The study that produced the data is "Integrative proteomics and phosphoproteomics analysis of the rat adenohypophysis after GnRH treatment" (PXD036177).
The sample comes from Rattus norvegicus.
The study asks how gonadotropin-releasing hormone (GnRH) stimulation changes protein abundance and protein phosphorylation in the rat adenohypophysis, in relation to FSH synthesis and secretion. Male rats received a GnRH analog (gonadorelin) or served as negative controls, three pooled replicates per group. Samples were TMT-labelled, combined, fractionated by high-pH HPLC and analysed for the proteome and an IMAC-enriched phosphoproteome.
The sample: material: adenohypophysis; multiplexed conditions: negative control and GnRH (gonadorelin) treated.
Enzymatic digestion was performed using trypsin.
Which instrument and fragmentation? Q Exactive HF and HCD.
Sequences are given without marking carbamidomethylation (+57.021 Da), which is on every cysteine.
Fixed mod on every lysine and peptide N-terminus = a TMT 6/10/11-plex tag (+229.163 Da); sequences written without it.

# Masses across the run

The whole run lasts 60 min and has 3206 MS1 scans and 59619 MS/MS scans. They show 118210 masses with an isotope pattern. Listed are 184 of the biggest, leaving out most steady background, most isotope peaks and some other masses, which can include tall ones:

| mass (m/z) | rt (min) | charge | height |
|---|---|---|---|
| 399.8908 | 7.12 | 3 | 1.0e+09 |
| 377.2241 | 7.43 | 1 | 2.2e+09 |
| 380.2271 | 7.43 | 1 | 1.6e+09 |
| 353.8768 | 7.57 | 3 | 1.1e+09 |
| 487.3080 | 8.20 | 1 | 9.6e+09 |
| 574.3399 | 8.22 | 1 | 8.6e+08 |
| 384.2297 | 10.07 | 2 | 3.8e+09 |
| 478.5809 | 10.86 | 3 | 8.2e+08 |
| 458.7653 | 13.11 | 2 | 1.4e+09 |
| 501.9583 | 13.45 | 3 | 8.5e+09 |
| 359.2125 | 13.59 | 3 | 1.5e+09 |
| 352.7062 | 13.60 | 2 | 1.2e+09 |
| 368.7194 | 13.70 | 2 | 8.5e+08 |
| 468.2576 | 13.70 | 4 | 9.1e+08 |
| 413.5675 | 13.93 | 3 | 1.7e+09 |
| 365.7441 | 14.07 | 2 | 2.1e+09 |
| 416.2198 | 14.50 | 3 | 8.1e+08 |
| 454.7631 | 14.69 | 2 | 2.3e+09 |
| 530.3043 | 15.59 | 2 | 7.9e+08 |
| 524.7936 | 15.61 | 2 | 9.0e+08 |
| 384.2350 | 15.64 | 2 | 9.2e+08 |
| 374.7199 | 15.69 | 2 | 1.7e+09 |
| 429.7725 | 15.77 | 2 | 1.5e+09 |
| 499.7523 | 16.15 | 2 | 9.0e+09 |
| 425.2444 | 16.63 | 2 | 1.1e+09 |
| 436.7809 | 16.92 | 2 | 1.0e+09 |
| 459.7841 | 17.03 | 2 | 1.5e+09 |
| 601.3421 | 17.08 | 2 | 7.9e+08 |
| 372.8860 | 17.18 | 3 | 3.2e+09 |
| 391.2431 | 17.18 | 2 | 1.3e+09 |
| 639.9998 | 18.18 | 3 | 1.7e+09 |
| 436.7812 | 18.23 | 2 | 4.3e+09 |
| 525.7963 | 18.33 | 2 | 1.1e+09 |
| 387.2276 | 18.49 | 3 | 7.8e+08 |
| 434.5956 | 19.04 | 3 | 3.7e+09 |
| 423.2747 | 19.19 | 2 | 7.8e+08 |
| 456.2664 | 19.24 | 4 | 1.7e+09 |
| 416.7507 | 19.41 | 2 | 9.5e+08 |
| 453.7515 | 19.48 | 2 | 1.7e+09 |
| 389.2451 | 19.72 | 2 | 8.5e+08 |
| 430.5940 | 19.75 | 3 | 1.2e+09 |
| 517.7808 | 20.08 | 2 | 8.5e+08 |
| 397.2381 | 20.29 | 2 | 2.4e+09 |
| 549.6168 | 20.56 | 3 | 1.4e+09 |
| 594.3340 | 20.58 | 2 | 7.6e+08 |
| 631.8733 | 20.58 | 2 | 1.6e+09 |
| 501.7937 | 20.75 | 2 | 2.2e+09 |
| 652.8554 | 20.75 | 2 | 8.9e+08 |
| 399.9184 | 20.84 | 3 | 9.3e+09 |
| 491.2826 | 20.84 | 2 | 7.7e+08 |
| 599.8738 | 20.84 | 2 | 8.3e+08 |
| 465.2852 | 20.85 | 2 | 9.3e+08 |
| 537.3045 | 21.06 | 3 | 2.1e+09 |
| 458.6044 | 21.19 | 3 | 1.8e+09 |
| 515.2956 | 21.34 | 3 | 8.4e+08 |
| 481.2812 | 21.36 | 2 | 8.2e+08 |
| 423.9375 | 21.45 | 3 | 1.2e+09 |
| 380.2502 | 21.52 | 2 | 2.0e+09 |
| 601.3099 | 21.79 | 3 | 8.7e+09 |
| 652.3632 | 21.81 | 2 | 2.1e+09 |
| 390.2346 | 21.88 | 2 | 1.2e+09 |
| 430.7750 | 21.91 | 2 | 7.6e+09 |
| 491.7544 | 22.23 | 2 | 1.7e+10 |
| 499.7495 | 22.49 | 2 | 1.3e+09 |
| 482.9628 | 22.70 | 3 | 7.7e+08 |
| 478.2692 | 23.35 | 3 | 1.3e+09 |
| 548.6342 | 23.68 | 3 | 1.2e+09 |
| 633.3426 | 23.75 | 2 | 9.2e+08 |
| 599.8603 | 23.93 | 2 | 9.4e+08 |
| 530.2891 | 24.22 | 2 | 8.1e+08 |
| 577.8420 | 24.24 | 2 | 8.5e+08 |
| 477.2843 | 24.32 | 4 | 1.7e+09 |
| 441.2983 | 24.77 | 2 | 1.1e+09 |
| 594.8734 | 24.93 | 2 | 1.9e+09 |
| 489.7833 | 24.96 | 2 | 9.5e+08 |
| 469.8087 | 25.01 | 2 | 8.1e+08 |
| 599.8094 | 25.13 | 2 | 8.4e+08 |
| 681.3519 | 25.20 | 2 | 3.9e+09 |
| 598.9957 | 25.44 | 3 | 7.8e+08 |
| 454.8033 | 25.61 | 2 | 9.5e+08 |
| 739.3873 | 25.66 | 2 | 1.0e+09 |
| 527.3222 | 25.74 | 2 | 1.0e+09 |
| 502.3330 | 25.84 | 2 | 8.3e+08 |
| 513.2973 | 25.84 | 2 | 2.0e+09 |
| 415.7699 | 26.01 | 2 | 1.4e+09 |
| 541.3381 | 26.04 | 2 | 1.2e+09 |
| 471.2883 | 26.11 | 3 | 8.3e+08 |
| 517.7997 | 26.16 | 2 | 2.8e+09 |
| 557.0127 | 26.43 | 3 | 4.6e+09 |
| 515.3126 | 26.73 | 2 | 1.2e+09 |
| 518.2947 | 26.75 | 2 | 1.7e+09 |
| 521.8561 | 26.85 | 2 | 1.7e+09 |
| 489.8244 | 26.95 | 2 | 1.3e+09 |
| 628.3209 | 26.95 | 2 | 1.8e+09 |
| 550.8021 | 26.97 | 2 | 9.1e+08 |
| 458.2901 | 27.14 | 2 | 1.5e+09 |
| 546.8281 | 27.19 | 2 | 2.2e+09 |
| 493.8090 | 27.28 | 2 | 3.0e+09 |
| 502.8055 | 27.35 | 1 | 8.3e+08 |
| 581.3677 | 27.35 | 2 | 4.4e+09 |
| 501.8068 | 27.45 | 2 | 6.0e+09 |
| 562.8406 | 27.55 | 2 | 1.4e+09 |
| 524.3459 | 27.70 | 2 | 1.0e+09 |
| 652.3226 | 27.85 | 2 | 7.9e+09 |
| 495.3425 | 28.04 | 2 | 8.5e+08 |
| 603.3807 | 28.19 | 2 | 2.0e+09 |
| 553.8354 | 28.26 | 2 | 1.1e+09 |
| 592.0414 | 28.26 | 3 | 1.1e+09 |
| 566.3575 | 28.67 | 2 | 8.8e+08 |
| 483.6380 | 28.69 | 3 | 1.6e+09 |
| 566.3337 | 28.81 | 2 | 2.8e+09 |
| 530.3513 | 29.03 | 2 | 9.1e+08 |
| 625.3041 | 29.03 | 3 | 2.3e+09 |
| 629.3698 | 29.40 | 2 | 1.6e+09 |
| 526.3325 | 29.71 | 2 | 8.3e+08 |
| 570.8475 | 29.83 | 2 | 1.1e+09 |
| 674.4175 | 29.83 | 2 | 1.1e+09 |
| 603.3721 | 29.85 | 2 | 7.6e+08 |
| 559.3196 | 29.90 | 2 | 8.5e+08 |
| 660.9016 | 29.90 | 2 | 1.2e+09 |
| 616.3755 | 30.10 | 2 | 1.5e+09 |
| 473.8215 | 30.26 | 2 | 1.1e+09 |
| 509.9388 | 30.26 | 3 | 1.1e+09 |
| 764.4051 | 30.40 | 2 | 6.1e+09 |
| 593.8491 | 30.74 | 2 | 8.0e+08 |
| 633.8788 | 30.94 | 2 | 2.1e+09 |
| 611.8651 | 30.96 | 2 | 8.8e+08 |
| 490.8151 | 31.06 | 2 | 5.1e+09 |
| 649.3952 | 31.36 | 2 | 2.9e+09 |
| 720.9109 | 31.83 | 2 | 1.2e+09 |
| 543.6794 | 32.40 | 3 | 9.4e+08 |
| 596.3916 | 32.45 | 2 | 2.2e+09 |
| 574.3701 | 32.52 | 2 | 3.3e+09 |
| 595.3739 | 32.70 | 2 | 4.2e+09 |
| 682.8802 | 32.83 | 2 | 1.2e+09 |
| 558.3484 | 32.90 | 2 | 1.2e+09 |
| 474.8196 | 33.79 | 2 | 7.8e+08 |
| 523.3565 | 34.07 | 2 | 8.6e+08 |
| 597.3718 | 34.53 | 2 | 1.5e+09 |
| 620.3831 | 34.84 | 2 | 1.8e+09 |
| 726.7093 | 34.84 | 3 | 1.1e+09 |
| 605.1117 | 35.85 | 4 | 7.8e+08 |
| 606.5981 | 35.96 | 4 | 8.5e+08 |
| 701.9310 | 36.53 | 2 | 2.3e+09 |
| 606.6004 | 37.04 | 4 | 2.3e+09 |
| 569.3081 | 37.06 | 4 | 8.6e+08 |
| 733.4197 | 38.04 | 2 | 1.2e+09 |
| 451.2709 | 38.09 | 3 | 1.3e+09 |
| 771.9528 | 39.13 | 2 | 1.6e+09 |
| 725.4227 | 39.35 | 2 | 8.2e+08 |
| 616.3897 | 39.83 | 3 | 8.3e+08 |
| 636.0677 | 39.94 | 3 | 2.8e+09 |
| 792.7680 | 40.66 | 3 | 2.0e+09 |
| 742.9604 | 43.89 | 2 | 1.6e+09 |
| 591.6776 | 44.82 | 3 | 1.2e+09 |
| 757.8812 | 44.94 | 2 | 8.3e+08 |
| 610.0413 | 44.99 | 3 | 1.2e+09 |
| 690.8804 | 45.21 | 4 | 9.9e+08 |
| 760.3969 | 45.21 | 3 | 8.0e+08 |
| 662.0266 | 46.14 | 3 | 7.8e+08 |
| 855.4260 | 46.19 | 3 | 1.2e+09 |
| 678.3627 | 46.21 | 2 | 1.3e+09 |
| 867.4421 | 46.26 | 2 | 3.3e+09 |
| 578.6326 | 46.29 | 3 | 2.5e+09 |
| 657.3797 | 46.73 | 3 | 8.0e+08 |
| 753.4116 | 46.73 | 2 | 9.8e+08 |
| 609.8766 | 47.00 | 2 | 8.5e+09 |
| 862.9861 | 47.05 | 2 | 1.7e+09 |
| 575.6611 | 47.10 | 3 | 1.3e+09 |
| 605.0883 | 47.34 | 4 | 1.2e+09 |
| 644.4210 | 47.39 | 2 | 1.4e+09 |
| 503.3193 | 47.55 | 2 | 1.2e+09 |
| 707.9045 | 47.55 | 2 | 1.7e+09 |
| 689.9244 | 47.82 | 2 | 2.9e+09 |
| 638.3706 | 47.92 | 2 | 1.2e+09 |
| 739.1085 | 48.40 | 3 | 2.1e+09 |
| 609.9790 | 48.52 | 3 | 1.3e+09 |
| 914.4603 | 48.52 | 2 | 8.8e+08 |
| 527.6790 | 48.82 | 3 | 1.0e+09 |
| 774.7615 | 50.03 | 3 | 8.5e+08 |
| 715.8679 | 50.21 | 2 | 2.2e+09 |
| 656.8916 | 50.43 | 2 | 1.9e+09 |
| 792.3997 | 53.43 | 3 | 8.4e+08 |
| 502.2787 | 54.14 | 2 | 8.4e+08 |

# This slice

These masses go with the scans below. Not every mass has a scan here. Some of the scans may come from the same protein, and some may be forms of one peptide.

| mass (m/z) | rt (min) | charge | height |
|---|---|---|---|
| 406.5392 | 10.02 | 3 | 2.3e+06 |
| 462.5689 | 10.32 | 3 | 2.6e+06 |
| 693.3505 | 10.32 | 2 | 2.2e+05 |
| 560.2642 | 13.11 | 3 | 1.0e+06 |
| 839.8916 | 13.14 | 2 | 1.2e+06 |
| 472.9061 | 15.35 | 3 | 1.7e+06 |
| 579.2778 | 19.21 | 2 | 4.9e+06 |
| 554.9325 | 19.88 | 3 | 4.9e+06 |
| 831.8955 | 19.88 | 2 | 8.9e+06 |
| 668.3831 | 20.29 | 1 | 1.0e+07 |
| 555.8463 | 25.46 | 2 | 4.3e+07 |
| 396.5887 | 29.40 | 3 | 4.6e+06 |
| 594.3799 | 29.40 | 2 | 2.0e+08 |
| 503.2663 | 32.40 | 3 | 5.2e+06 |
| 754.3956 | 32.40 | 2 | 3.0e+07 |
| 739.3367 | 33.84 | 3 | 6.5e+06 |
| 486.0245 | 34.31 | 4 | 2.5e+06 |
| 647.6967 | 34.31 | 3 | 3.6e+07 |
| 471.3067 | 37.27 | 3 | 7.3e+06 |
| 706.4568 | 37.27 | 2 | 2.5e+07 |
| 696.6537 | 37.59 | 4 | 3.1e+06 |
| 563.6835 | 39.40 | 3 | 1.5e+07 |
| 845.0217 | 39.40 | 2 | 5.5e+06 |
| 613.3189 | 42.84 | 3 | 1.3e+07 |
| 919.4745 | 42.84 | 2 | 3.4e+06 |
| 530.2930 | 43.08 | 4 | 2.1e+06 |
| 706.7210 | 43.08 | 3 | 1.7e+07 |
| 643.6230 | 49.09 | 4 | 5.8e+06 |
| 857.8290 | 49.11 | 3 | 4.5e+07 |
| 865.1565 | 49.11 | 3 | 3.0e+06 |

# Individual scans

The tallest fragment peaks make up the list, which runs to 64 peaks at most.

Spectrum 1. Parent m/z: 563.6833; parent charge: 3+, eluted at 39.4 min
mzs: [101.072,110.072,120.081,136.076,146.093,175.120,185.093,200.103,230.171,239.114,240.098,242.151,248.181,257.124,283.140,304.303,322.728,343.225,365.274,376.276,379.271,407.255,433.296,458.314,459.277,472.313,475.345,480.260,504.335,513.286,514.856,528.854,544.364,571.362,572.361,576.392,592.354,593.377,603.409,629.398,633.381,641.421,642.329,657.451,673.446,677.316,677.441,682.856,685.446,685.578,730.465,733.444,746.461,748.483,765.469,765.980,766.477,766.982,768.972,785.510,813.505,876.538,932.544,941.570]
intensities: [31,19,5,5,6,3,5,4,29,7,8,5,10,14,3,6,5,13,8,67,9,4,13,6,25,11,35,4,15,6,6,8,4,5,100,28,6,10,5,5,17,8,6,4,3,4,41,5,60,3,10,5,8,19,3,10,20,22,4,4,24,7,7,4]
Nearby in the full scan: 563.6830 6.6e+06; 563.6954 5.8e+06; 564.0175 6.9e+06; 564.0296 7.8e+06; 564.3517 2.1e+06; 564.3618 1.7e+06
Labelled peaks: 376.276 -> y1, 475.345 -> y2, 576.392 -> y3, 677.441 -> y4, 748.483 -> y5, 876.538 -> y6, 459.277 -> b3, 572.361 -> b4, 685.446 -> b5, 813.505 -> b6, 941.570 -> b7, 458.314 -> y2-17, 730.465 -> y5-18, 544.364 -> a4, 657.451 -> a5, 785.510 -> a6, 200.103 -> QA internal, 242.151 -> IQ internal, 257.124 -> QQ internal, 101.072 -> imm(Q), 230.171 -> tag ion
Best candidate: SAALIQQATTVK, very high, 99%

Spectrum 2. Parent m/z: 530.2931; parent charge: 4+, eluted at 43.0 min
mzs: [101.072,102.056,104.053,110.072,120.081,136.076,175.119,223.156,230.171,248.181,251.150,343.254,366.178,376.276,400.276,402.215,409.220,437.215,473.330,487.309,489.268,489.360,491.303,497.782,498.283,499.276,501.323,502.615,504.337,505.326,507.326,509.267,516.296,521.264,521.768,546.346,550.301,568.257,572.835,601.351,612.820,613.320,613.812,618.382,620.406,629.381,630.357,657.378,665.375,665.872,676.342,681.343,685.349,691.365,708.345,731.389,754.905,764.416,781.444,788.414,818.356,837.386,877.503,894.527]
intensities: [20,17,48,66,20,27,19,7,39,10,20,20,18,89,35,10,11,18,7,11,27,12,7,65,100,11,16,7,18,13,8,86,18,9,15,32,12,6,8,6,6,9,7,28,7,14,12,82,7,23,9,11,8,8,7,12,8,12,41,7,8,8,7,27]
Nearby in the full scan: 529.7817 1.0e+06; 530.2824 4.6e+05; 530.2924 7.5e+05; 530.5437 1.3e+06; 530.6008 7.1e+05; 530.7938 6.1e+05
Labelled peaks: 376.276 -> y1, 504.337 -> y2, 618.382 -> y3, 781.444 -> y4, 894.527 -> y5, 516.296 -> y6^2+, 572.835 -> y7^2+, 630.357 -> y8^2+, 665.872 -> y9^2+, 731.389 -> y10^2+, 343.254 -> b1, 400.276 -> b2, 657.378 -> b4, 788.414 -> b5, 612.820 -> b9^2+, 487.309 -> y2-17, 601.351 -> y3-17, 764.416 -> y4-17, 877.503 -> y5-17, 501.323 -> a3, 629.381 -> a4, 223.156 -> LH-28 internal, 251.150 -> LH internal, 366.178 -> DLH internal, 437.215 -> ADLH internal, 101.072 -> imm(Q), 102.056 -> imm(E), 104.053 -> imm(M), 110.072 -> imm(H), 136.076 -> imm(Y), 230.171 -> tag ion, 613.320 -> b9^2+ isotope
Best candidate: LGEQMADLHLYNQK, very high, 99%

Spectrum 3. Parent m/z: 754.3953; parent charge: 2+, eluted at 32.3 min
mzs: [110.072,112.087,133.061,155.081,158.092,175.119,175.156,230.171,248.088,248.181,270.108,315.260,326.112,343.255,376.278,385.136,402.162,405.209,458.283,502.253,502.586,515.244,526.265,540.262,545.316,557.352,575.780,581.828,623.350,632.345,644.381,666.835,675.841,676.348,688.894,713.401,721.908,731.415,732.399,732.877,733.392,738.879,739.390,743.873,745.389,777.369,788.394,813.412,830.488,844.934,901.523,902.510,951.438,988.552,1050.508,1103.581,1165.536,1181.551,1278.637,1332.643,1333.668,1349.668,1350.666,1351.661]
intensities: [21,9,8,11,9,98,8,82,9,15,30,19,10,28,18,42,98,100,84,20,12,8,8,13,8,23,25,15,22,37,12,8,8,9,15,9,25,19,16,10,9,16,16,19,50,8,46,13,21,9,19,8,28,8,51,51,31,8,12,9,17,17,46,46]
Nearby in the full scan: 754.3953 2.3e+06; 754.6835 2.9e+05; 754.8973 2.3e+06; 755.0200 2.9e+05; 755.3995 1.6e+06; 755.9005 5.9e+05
Labelled peaks: 175.119 -> y1, 405.209 -> y3, 777.369 -> y7, 951.438 -> y9, 1050.508 -> y10, 1165.536 -> y11, 343.255 -> b1, 458.283 -> b2, 557.352 -> b3, 644.381 -> b4, 731.415 -> b5, 830.488 -> b6, 901.523 -> b7, 988.552 -> b8, 1103.581 -> b9, 1333.668 -> b11, 158.092 -> y1-17, 713.401 -> b5-18, 315.260 -> a1, 745.389 -> p-18^2+, 112.087 -> imm(R-17), 230.171 -> tag ion
Best candidate: LDVSSVASDTER, very high, 99%

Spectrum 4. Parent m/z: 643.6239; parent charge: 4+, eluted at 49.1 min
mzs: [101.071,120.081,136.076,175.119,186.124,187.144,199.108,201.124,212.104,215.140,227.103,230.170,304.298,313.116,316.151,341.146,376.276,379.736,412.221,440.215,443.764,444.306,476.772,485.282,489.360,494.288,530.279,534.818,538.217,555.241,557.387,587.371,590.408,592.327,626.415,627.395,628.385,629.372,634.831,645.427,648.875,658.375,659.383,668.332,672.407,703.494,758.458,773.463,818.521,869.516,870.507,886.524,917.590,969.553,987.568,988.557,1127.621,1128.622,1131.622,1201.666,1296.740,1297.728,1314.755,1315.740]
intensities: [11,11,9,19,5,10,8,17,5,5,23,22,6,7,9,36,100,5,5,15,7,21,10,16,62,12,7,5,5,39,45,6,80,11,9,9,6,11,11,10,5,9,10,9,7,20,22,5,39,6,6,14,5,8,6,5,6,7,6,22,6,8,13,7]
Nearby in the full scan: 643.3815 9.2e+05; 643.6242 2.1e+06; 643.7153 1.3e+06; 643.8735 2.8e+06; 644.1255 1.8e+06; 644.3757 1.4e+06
Labelled peaks: 376.276 -> y1, 489.360 -> y2, 590.408 -> y3, 703.494 -> y4, 818.521 -> y5, 917.590 -> y6, 629.372 -> y9^2+, 444.306 -> b2, 557.387 -> b3, 758.458 -> b5, 886.524 -> b6, 987.568 -> b7, 1201.666 -> b9, 1314.755 -> b10, 626.415 -> b4-18, 969.553 -> b7-18, 1296.740 -> b10-18, 1297.728 -> b10-17, 187.144 -> IT-28 internal, 199.108 -> PE-28 internal, 201.124 -> LS internal, 215.140 -> IT internal, 227.103 -> PE internal, 316.151 -> TVD internal, 341.146 -> PEN internal, 440.215 -> PENV internal, 555.241 -> PENVD internal, 101.071 -> imm(Q), 230.170 -> tag ion
Best candidate: TILSNQTVDIPENVDITLK, very high, 99%

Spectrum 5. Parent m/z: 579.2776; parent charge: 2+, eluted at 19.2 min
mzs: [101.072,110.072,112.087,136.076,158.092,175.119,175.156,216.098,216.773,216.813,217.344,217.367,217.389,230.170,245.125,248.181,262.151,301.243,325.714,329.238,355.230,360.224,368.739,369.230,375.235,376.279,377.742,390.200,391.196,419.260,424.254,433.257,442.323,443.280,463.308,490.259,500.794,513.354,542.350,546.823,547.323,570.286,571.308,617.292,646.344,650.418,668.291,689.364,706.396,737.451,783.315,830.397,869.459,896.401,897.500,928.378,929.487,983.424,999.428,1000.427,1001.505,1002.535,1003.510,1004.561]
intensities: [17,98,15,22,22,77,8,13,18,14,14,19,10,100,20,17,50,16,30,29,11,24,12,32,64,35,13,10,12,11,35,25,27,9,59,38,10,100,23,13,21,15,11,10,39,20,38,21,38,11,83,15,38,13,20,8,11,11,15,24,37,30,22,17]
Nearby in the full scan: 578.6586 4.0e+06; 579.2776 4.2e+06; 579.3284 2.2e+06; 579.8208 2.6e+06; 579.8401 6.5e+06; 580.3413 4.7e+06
Labelled peaks: 175.119 -> y1, 262.151 -> y2, 375.235 -> y3, 490.259 -> y4, 390.200 -> b1, 668.291 -> b3, 783.315 -> b4, 896.401 -> b5, 983.424 -> b6, 158.092 -> y1-17, 245.125 -> y2-17, 112.087 -> imm(R-17), 136.076 -> imm(Y), 230.170 -> tag ion
Best candidate: CYDDLSR, very high, 98%
Apparently also in the isolation window: VNVPEESR (2+), giving 391.196 -> y3, 443.280 -> b2, 542.350 -> b3, 617.292 -> y5, 830.397 -> y7

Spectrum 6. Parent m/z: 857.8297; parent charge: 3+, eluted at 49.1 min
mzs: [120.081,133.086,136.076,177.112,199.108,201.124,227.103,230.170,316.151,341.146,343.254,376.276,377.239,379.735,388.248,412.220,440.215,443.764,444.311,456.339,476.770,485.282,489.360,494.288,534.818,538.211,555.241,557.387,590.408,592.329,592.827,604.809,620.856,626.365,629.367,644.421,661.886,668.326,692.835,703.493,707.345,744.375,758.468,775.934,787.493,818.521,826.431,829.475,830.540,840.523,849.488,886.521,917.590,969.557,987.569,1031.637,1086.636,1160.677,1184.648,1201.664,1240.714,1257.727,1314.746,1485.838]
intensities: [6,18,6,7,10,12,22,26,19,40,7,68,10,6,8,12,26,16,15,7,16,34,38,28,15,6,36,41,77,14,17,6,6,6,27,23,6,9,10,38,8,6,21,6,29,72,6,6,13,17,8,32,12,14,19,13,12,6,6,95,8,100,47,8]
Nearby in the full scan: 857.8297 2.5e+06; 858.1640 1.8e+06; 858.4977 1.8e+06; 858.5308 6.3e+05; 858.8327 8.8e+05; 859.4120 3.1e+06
Same neutral mass as scan 4, in a different charge state and at about the same time. Recurring here: that scan's b10, y1, y2, y3, y4, y5, y6 and y9^2+.
Labelled peaks: 376.276 -> y1, 489.360 -> y2, 590.408 -> y3, 703.493 -> y4, 818.521 -> y5, 917.590 -> y6, 1031.637 -> y7, 1160.677 -> y8, 1257.727 -> y9, 629.367 -> y9^2+, 1485.838 -> y11, 557.387 -> b3, 644.421 -> b4, 758.468 -> b5, 886.521 -> b6, 987.569 -> b7, 1086.636 -> b8, 1201.664 -> b9, 1314.746 -> b10, 620.856 -> y9-17^2+, 969.557 -> b7-18, 1184.648 -> b9-17, 199.108 -> PE-28 internal, 201.124 -> LS internal, 227.103 -> PE internal, 316.151 -> TVD internal, 341.146 -> PEN internal, 440.215 -> PENV internal, 555.241 -> PENVD internal, 668.326 -> PENVDI internal, 230.170 -> tag ion
Best candidate: TILSNQTVDIPENVDITLK, very high, 98%

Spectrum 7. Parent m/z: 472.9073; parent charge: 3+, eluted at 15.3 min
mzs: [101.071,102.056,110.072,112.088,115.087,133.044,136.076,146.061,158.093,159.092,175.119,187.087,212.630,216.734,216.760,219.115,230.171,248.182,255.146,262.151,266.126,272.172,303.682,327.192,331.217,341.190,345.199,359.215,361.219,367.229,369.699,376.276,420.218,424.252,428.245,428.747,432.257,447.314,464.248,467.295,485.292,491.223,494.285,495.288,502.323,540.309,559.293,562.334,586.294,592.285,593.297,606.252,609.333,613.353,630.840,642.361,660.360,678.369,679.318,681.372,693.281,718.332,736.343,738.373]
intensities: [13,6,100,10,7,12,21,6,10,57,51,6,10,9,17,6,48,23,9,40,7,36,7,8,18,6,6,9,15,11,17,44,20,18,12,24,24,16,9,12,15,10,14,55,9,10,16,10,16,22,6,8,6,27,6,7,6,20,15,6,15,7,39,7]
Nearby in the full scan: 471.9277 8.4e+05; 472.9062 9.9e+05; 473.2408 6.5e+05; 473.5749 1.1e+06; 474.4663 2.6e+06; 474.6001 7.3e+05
Labelled peaks: 175.119 -> y1, 262.151 -> y2, 361.219 -> y3, 432.257 -> y4, 592.285 -> y5, 679.318 -> y6, 736.343 -> y7, 367.229 -> b1, 424.252 -> b2, 212.630 -> b2^2+, 495.288 -> b3, 681.372 -> b4, 341.190 -> b4^2+, 369.699 -> b5^2+, 158.093 -> y1-17, 718.332 -> y7-18, 467.295 -> a3, 110.072 -> imm(H), 112.088 -> imm(R-17), 133.044 -> imm(C(cam)), 159.092 -> imm(W), 230.171 -> tag ion
Best candidate: HGAWGSCAVSR, very high, 99%

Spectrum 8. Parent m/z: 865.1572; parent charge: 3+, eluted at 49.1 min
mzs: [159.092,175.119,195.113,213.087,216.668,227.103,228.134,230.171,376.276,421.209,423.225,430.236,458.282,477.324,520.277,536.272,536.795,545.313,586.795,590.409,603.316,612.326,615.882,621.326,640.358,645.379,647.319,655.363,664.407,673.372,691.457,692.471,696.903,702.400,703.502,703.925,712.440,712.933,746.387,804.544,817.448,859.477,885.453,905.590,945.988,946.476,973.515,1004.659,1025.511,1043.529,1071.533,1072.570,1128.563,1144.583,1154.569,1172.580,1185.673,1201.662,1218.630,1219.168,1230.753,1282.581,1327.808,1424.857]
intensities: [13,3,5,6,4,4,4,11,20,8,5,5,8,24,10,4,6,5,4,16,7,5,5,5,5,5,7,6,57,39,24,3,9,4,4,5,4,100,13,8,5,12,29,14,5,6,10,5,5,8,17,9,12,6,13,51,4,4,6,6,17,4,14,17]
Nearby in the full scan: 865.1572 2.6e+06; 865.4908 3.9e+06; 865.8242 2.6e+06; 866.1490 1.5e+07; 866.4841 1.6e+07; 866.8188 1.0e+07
Labelled peaks: 376.276 -> y1, 590.409 -> y3, 545.313 -> b3, 673.372 -> b4, 655.363 -> b4-18, 645.379 -> a4, 159.092 -> imm(W), 230.171 -> tag ion
Best candidate: DSLQDLWVTVTMRDLTLK with an M+1 precursor, moderate, 70%; alternatively something else, very low, 30%

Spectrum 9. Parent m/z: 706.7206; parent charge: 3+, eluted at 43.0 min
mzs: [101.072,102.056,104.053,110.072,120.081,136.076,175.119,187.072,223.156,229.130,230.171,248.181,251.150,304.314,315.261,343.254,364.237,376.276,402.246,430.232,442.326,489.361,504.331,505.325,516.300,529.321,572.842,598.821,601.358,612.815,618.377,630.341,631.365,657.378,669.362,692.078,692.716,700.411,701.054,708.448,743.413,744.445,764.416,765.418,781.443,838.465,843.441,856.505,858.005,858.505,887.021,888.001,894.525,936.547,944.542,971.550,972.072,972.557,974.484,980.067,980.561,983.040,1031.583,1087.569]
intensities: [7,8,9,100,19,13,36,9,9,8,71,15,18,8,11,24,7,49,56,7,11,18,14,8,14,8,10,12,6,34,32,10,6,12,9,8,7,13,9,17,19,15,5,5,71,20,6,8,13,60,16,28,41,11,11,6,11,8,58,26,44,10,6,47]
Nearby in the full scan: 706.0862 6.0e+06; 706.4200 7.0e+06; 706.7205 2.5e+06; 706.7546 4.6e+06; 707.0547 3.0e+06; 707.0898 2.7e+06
Same neutral mass as scan 2, at another charge and at about the same time. Recurring here: that scan's b9^2+, y1, y2, y3, y4, y5, y6^2+ and y7^2+.
Labelled peaks: 376.276 -> y1, 504.331 -> y2, 618.377 -> y3, 781.443 -> y4, 894.525 -> y5, 1031.583 -> y6, 516.300 -> y6^2+, 572.842 -> y7^2+, 343.254 -> b1, 529.321 -> b3, 657.378 -> b4, 974.484 -> b7, 1087.569 -> b8, 612.815 -> b9^2+, 669.362 -> b10^2+, 601.358 -> y3-17, 764.416 -> y4-17, 315.261 -> a1, 187.072 -> GE internal, 223.156 -> LH-28 internal, 251.150 -> LH internal, 364.237 -> LHL internal, 101.072 -> imm(Q), 102.056 -> imm(E), 104.053 -> imm(M), 110.072 -> imm(H), 136.076 -> imm(Y), 230.171 -> tag ion
Best candidate: LGEQMADLHLYNQK, very high, 99%

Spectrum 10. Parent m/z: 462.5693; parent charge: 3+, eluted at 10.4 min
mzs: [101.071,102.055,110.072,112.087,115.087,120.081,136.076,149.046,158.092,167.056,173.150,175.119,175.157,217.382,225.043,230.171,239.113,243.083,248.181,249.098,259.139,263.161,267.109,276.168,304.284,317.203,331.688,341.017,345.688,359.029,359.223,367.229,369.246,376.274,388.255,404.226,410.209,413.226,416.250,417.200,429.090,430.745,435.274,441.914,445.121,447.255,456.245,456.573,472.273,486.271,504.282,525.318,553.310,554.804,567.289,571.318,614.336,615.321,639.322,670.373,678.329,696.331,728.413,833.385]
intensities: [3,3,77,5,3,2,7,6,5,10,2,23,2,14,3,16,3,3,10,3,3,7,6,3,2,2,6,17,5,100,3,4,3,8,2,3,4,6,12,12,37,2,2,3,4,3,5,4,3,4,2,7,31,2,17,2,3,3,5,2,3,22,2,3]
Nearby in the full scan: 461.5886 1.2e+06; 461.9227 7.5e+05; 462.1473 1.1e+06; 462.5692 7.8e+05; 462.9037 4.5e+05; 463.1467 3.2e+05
Labelled peaks: 175.119 -> y1, 276.168 -> y2, 404.226 -> y3, 567.289 -> y4, 696.331 -> y5, 833.385 -> y6, 417.200 -> y6^2+, 416.250 -> b1, 553.310 -> b2, 345.688 -> b3^2+, 410.209 -> b4^2+, 158.092 -> y1-17, 259.139 -> y2-17, 388.255 -> a1, 525.318 -> a2, 239.113 -> HE-28 internal, 249.098 -> HE-18 internal, 267.109 -> HE internal, 101.071 -> imm(Q), 102.055 -> imm(E), 110.072 -> imm(H), 112.087 -> imm(R-17), 136.076 -> imm(Y), 230.171 -> tag ion
Best candidate: WHHEYQTR, very high, 99%

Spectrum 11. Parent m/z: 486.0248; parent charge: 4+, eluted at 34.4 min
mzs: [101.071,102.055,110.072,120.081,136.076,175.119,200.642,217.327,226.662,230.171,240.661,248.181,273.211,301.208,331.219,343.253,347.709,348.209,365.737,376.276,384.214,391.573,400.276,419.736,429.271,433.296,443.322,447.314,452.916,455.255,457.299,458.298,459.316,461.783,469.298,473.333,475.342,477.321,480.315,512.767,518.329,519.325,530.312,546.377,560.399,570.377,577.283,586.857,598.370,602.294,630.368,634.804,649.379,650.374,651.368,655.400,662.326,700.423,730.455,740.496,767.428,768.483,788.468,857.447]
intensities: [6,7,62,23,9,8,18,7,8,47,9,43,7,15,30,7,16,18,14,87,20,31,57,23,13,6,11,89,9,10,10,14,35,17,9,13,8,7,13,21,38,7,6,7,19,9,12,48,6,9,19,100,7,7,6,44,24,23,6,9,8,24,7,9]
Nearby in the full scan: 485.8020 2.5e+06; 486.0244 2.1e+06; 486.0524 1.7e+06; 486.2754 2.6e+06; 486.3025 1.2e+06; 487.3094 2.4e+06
Labelled peaks: 376.276 -> y1, 447.314 -> y2, 560.399 -> y3, 331.219 -> b1, 630.368 -> b4, 767.428 -> b5, 384.214 -> b5^2+, 419.736 -> b6^2+, 455.255 -> b7^2+, 512.767 -> b8^2+, 634.804 -> b10^2+, 473.333 -> a3, 102.055 -> imm(E), 110.072 -> imm(H), 230.171 -> tag ion
Best candidate: TAVEHAADEDILAK, very high, 99%

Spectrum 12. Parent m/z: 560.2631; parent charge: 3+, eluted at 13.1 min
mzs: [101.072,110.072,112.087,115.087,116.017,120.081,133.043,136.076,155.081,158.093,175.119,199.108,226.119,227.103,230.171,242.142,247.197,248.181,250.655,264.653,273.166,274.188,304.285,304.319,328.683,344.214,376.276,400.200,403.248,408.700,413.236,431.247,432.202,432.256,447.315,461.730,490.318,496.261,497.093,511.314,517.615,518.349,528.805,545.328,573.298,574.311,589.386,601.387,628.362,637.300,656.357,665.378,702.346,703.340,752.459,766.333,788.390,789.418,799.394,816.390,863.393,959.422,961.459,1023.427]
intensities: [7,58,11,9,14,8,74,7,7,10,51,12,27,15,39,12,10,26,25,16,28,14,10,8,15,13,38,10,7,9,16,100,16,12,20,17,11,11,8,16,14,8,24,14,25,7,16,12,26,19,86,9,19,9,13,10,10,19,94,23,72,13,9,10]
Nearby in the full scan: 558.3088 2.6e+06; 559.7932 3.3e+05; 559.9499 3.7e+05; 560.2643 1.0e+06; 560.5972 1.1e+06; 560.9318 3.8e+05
Labelled peaks: 175.119 -> y1, 274.188 -> y2, 637.300 -> y5, 863.393 -> y7, 432.202 -> y7^2+, 1023.427 -> y8, 344.214 -> b1, 431.247 -> b2, 656.357 -> b4, 816.390 -> b5, 158.093 -> y1-17, 573.298 -> y5-64, 702.346 -> y6-64, 799.394 -> y7-64, 400.200 -> y7-64^2+, 959.422 -> y8-64, 413.236 -> b2-18, 403.248 -> a2, 628.362 -> a4, 788.390 -> a5, 101.072 -> imm(Q), 112.087 -> imm(R-17), 133.043 -> imm(C(cam)), 230.171 -> tag ion
Best candidate: NSPQCPESM(ox)EVR, very high, 99%

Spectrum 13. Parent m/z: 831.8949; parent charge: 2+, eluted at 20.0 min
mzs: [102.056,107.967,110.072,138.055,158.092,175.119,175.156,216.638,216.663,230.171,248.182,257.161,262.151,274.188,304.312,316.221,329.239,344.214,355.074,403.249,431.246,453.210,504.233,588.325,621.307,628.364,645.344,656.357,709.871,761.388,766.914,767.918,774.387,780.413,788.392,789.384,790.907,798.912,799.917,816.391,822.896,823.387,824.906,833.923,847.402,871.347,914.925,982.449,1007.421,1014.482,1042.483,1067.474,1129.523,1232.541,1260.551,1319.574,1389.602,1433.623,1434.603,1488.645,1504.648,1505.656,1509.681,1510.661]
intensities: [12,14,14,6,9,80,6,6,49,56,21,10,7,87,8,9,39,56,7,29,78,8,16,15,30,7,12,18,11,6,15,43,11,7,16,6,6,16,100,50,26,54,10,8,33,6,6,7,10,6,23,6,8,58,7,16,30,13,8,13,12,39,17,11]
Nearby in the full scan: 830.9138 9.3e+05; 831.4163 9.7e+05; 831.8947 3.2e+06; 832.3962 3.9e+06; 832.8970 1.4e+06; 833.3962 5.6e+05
Compared with scan 12, the neutral mass is about 15.99 Da lighter. The peaks in common include scan 12's b1, b2, b4, b5, y1 and y2. Moved by the same mass: scan 12's y5 to 621.307, y7 to 847.402, y8 to 1007.421.
Labelled peaks: 175.119 -> y1, 274.188 -> y2, 621.307 -> y5, 847.402 -> y7, 1007.421 -> y8, 1232.541 -> y10, 1319.574 -> y11, 344.214 -> b1, 431.246 -> b2, 656.357 -> b4, 816.391 -> b5, 1042.483 -> b7, 1129.523 -> b8, 1260.551 -> b9, 1389.602 -> b10, 158.092 -> y1-17, 257.161 -> y2-17, 316.221 -> a1, 403.249 -> a2, 628.364 -> a4, 788.392 -> a5, 822.896 -> p-18^2+, 823.387 -> p-17^2+, 102.056 -> imm(E), 230.171 -> tag ion
Best candidate: NSPQCPESMEVR, very high, 99%

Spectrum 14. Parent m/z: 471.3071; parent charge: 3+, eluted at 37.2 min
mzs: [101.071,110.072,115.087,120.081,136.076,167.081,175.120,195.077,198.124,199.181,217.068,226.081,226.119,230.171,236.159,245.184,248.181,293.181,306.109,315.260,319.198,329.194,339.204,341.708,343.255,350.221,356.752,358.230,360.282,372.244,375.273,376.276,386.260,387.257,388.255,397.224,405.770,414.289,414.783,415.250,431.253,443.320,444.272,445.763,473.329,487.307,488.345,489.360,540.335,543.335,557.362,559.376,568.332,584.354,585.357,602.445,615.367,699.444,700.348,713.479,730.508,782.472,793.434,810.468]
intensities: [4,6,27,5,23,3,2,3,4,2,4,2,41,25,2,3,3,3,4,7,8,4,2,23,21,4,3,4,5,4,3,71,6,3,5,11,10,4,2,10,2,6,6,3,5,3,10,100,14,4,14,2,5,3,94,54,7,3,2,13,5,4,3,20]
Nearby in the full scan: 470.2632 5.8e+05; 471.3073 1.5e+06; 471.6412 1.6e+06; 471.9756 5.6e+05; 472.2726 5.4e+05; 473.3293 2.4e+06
Labelled peaks: 376.276 -> y1, 489.360 -> y2, 245.184 -> y2^2+, 602.445 -> y3, 730.508 -> y4, 343.255 -> b1, 585.357 -> b3, 810.468 -> b5, 713.479 -> y4-17, 405.770 -> y5-17^2+, 568.332 -> b3-17, 315.260 -> a1, 443.320 -> a2, 557.362 -> a3, 782.472 -> a5, 198.124 -> PQ-28 internal, 226.119 -> PQ internal, 339.204 -> PQI internal, 101.071 -> imm(Q), 230.171 -> tag ion
Best candidate: IQNPQILK, very high, 99%

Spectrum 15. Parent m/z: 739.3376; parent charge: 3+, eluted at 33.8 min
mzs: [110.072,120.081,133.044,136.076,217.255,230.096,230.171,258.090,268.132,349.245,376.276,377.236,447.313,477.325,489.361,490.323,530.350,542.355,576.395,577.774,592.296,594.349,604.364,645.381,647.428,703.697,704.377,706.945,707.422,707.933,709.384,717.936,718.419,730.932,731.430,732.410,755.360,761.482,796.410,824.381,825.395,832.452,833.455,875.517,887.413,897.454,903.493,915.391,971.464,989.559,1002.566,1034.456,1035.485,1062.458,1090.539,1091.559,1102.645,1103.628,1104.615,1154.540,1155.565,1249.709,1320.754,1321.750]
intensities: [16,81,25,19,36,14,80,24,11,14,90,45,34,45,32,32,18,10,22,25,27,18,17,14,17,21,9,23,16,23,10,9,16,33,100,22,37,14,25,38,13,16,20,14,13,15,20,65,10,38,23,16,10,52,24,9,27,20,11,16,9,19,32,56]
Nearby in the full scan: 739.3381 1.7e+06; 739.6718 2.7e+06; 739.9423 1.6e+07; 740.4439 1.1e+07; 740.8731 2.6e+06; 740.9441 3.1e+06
Labelled peaks: 376.276 -> y1, 447.313 -> y2, 594.349 -> y3, 796.410 -> y5, 897.454 -> y6, 1154.540 -> y8, 577.774 -> y8^2+, 592.296 -> b3, 755.360 -> b4, 915.391 -> b5, 1062.458 -> b6, 530.350 -> y3-64, 645.381 -> y4-64, 732.410 -> y5-64, 833.455 -> y6-64, 1090.539 -> y8-64, 120.081 -> imm(F), 133.044 -> imm(C(cam)), 136.076 -> imm(Y), 230.171 -> tag ion
Best candidate: CTTYCFPCTSDM(ox)AK, very high, 99%
Apparently also in the isolation window: FINNNAVTK (2+), giving 477.325 -> y2, 490.323 -> b2, 576.395 -> y3, 604.364 -> b3, 647.428 -> y4, 832.452 -> b5, 875.517 -> y6, 903.493 -> b6, 989.559 -> y7, 1102.645 -> y8

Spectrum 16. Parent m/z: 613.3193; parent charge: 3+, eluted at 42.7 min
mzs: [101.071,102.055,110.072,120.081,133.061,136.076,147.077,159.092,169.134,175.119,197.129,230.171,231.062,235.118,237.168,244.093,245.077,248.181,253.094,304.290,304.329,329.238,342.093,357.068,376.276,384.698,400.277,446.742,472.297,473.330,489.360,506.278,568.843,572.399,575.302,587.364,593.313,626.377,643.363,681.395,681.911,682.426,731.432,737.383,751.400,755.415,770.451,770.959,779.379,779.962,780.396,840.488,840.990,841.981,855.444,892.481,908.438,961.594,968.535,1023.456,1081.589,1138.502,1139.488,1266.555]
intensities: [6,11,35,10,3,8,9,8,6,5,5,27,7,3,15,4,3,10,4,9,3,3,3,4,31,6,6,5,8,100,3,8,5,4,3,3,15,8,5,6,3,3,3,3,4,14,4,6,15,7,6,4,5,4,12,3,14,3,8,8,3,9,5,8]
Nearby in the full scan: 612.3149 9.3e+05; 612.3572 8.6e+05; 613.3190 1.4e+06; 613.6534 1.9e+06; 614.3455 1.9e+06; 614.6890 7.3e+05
Labelled peaks: 376.276 -> y1, 473.330 -> y2, 237.168 -> y2^2+, 572.399 -> y3, 506.278 -> b2, 593.313 -> b3, 908.438 -> b5, 1023.456 -> b6, 1138.502 -> b7, 1266.555 -> b8, 575.302 -> b3-18, 169.134 -> VP-28 internal, 197.129 -> VP internal, 231.062 -> DD internal, 244.093 -> DQ internal, 245.077 -> ED internal, 101.071 -> imm(Q), 102.055 -> imm(E), 120.081 -> imm(F), 159.092 -> imm(W), 230.171 -> tag ion
Best candidate: FESWEDDQVPK, very high, 99%

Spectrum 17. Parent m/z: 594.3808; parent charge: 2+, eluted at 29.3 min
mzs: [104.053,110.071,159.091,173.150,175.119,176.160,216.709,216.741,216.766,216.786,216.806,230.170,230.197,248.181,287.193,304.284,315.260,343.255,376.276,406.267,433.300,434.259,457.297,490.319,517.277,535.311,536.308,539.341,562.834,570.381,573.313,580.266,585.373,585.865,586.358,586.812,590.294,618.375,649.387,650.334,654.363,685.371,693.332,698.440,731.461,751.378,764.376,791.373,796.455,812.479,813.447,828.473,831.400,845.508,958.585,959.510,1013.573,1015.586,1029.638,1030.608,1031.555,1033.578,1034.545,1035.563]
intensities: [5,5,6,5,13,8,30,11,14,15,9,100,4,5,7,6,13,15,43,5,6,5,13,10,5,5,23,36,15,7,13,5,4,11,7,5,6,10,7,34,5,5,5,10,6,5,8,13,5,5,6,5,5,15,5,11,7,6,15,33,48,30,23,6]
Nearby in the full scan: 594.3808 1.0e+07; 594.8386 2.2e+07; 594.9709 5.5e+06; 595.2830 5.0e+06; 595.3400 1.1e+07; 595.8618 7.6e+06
Labelled peaks: 376.276 -> y1, 433.300 -> y2, 490.319 -> y3, 618.375 -> y4, 731.461 -> y5, 845.508 -> y6, 343.255 -> b1, 457.297 -> b2, 570.381 -> b3, 698.440 -> b4, 812.479 -> b6, 828.473 -> y6-17, 315.260 -> a1, 585.373 -> p-18^2+, 585.865 -> p-17^2+, 230.170 -> tag ion
Best candidate: LNLQGGK, very high, 99%

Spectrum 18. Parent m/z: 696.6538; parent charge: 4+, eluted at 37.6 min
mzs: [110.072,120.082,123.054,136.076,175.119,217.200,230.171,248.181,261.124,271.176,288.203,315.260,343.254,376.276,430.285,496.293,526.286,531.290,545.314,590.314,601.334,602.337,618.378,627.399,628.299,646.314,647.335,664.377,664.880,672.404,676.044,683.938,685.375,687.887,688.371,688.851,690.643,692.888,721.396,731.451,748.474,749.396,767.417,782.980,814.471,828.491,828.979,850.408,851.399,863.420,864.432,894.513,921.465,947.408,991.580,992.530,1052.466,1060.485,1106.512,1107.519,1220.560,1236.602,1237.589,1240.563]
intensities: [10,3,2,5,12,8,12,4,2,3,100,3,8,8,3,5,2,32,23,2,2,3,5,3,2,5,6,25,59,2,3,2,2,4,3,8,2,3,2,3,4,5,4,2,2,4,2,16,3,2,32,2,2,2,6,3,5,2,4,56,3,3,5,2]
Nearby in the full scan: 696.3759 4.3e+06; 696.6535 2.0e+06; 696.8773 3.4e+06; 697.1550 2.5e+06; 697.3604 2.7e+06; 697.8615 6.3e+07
Labelled peaks: 376.276 -> y1, 618.378 -> y3, 731.451 -> y4, 894.513 -> y5, 991.580 -> y6, 496.293 -> y6^2+, 343.254 -> b1, 627.399 -> b7^2+, 683.938 -> b8^2+, 748.474 -> b9^2+, 828.491 -> b10^2+, 315.260 -> a1, 110.072 -> imm(H), 136.076 -> imm(Y), 230.171 -> tag ion
Best candidate: IKPITNQIECHPYLNQK, high, 90%

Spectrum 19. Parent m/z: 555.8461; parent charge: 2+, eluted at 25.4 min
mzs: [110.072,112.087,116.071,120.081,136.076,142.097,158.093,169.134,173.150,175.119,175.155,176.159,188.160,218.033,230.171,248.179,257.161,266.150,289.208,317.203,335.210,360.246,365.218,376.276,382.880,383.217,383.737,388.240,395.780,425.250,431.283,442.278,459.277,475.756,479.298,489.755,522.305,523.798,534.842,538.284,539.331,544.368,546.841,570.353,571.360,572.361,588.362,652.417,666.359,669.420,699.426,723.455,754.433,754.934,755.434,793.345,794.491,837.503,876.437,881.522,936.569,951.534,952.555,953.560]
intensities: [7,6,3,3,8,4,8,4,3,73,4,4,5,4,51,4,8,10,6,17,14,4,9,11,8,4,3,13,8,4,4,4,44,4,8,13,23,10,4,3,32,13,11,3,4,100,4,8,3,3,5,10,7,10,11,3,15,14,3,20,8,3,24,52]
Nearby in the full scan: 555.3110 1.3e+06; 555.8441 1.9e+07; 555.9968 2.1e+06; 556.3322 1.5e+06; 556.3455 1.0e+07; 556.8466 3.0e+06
Labelled peaks: 175.119 -> y1, 442.278 -> y4, 539.331 -> y5, 652.417 -> y6, 723.455 -> y7, 794.491 -> y8, 317.203 -> b1, 388.240 -> b2, 459.277 -> b3, 572.361 -> b4, 669.420 -> b5, 837.503 -> b7, 936.569 -> b8, 158.093 -> y1-17, 257.161 -> y2-17, 425.250 -> y4-17, 522.305 -> y5-17, 289.208 -> a1, 360.246 -> a2, 431.283 -> a3, 544.368 -> a4, 546.841 -> p-18^2+, 266.150 -> PPA internal, 365.218 -> PPAV internal, 112.087 -> imm(R-17), 230.171 -> tag ion
Best candidate: SAALPPAVR, very high, 99%

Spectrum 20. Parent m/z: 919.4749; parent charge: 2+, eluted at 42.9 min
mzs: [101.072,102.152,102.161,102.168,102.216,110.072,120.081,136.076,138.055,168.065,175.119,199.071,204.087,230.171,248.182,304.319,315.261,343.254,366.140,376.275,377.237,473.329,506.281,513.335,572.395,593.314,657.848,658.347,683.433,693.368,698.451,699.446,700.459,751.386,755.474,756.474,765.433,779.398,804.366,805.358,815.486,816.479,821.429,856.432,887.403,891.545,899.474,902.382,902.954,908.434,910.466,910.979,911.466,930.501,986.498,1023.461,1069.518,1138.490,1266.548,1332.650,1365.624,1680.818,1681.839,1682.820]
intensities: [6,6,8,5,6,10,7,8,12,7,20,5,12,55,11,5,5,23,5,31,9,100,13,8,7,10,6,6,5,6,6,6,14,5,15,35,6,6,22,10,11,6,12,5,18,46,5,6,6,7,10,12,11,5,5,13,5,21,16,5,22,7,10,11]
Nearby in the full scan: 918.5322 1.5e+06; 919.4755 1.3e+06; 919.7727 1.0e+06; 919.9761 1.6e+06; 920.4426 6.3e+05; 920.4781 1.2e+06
The same neutral mass as scan 16, at another charge and at about the same time. The peaks in common include scan 16's b3, b5, b6, b7, b8, y1, y2 and y3.
Labelled peaks: 376.275 -> y1, 473.329 -> y2, 572.395 -> y3, 700.459 -> y4, 815.486 -> y5, 930.501 -> y6, 1332.650 -> y9, 377.237 -> b1, 506.281 -> b2, 593.314 -> b3, 779.398 -> b4, 908.434 -> b5, 1023.461 -> b6, 1138.490 -> b7, 1266.548 -> b8, 1365.624 -> b9, 683.433 -> y4-17, 910.466 -> p-18^2+, 101.072 -> imm(Q), 120.081 -> imm(F), 230.171 -> tag ion
Best candidate: FESWEDDQVPK, very high, 99%

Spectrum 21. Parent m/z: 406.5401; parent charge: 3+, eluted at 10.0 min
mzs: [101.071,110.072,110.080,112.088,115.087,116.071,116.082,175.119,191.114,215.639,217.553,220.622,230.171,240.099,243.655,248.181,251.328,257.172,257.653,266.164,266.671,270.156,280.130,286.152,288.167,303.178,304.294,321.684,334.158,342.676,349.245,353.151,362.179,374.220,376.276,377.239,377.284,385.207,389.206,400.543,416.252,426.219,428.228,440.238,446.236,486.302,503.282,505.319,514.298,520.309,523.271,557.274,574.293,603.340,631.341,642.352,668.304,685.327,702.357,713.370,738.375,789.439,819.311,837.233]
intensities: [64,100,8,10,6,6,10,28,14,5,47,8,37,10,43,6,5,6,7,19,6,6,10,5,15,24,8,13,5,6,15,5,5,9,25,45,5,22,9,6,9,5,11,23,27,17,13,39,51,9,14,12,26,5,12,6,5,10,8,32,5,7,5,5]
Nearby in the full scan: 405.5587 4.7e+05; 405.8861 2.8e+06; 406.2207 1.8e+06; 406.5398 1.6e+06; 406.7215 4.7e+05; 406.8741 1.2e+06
Labelled peaks: 175.119 -> y1, 303.178 -> y2, 440.238 -> y3, 220.622 -> y3^2+, 416.252 -> b1, 503.282 -> b2, 631.341 -> b3, 286.152 -> y2-17, 523.271 -> y4-64, 603.340 -> a3, 385.207 -> p-64^3+, 101.071 -> imm(Q), 110.072 -> imm(H), 112.088 -> imm(R-17), 230.171 -> tag ion
Best candidate: WSQM(ox)HQR, very high, 98%

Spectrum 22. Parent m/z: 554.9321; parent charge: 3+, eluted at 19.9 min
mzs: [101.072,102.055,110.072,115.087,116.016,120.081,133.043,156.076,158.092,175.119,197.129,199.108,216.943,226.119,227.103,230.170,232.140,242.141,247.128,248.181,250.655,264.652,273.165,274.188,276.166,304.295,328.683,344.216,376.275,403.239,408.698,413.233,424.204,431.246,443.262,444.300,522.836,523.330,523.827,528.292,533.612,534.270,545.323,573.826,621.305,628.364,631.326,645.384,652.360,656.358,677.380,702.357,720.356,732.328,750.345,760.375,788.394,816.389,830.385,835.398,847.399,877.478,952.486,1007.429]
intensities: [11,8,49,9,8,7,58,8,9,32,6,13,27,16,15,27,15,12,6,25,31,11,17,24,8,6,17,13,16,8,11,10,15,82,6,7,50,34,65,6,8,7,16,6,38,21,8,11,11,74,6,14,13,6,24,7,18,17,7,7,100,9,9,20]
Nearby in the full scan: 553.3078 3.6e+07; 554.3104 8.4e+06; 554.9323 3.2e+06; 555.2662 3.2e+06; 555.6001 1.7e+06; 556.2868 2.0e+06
Same neutral mass as scan 13, in a different charge state and at about the same time. Shared peaks include that scan's b2, b4, b5, y1, y2, y5, y7 and y8.
Labelled peaks: 175.119 -> y1, 274.188 -> y2, 534.270 -> y4, 621.305 -> y5, 750.345 -> y6, 847.399 -> y7, 424.204 -> y7^2+, 1007.429 -> y8, 344.216 -> b1, 431.246 -> b2, 656.358 -> b4, 816.389 -> b5, 158.092 -> y1-17, 413.233 -> b2-18, 628.364 -> a4, 788.394 -> a5, 101.072 -> imm(Q), 102.055 -> imm(E), 133.043 -> imm(C(cam)), 230.170 -> tag ion
Best candidate: NSPQCPESMEVR, very high, 99%

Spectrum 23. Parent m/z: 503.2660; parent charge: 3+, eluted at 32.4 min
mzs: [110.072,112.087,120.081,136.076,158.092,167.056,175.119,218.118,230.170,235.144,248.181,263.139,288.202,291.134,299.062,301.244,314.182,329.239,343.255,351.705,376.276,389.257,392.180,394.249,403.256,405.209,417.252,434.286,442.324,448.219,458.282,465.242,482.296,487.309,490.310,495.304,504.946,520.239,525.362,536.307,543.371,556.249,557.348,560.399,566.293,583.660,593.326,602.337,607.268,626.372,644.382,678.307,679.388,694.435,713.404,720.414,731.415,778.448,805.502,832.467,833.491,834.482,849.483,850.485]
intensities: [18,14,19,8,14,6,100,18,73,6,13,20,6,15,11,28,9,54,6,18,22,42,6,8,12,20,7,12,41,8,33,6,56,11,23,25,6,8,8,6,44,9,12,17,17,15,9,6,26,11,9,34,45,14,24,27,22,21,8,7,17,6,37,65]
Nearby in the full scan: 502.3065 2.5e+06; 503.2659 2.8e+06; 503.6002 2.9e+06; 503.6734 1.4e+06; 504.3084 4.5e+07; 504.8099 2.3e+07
Same neutral mass as scan 3, in a different charge state and at about the same time. The peaks in common include that scan's b1, b2, b3, b4, b5, y1 and y3.
Labelled peaks: 175.119 -> y1, 405.209 -> y3, 520.239 -> y4, 607.268 -> y5, 678.307 -> y6, 343.255 -> b1, 458.282 -> b2, 557.348 -> b3, 644.382 -> b4, 731.415 -> b5, 158.092 -> y1-17, 626.372 -> b4-18, 713.404 -> b5-18, 112.087 -> imm(R-17), 230.170 -> tag ion
Best candidate: LDVSSVASDTER, very high, 99%

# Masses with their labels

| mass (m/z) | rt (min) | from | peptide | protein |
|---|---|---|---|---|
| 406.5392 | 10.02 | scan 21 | WSQM(ox)HQR | Lrba |
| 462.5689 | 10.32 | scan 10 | WHHEYQTR | Lrba |
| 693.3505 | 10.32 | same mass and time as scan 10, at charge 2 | WHHEYQTR | Lrba |
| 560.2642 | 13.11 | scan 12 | NSPQCPESM(ox)EVR | Lrba |
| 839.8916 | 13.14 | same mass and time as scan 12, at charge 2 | NSPQCPESM(ox)EVR | Lrba |
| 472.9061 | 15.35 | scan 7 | HGAWGSCAVSR | Lrba |
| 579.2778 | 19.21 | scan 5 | CYDDLSR | Nol6 |
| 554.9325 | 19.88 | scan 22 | NSPQCPESMEVR | Lrba |
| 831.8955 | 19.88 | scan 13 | NSPQCPESMEVR | Lrba |
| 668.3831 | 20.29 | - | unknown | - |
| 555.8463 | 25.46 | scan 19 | SAALPPAVR | SEC24 homolog D, COPII coat complex component (A0A8I6AII2) |
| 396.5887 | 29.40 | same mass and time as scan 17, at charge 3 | LNLQGGK | Lrba |
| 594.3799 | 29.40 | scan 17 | LNLQGGK | Lrba |
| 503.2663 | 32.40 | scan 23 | LDVSSVASDTER | Lrba |
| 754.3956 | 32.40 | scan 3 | LDVSSVASDTER | Lrba |
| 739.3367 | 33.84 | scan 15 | CTTYCFPCTSDM(ox)AK | SEC24 homolog D, COPII coat complex component (A0A8I6AII2) |
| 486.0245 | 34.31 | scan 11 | TAVEHAADEDILAK | Lrba |
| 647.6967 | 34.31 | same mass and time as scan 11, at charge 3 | TAVEHAADEDILAK | Lrba |
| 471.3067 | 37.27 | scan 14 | IQNPQILK | Lrba |
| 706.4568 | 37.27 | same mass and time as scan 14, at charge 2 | IQNPQILK | Lrba |
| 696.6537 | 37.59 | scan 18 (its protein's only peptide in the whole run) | IKPITNQIECHPYLNQK | Akr1e2 (rests on one peptide) |
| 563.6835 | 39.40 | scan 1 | SAALIQQATTVK | Rpl9 |
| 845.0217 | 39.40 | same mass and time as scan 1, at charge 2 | SAALIQQATTVK | Rpl9 |
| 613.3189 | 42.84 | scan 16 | FESWEDDQVPK | Lrba |
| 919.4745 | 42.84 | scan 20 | FESWEDDQVPK | Lrba |
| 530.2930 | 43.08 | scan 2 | LGEQMADLHLYNQK | Fn3k |
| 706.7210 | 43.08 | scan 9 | LGEQMADLHLYNQK | Fn3k |
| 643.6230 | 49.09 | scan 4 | TILSNQTVDIPENVDITLK | Rpl9 |
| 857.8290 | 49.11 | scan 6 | TILSNQTVDIPENVDITLK | Rpl9 |
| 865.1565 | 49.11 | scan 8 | DSLQDLWVTVTMRDLTLK with an M+1 precursor (uncertain) | - |

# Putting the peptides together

- Scans 1, 4 and 6: 2 peptides of Large ribosomal subunit protein uL6 (Rpl9, P17077). These scans cover residues 3-21 and 157-168 of its 192 residues.
- Scans 3, 7, 10, 11, 12, 13, 14, 16, 17, 20, 21, 22 and 23: 9 peptides of Lipopolysaccharide-responsive and beige-like anchor protein (Lrba, A0A0G2JYR4). These scans cover residues 813-820, 828-839, 1265-1276, 1332-1338, 1991-2001, 2037-2050, 2303-2313, 2341-2347 and 2875-2882 of its 2883 residues.
- Scans 15 and 19: 2 peptides of SEC24 homolog D, COPII coat complex component (ENSRNOG00000070921, A0A8I6AII2). These scans cover residues 334-347 and 919-927 of its 1052 residues.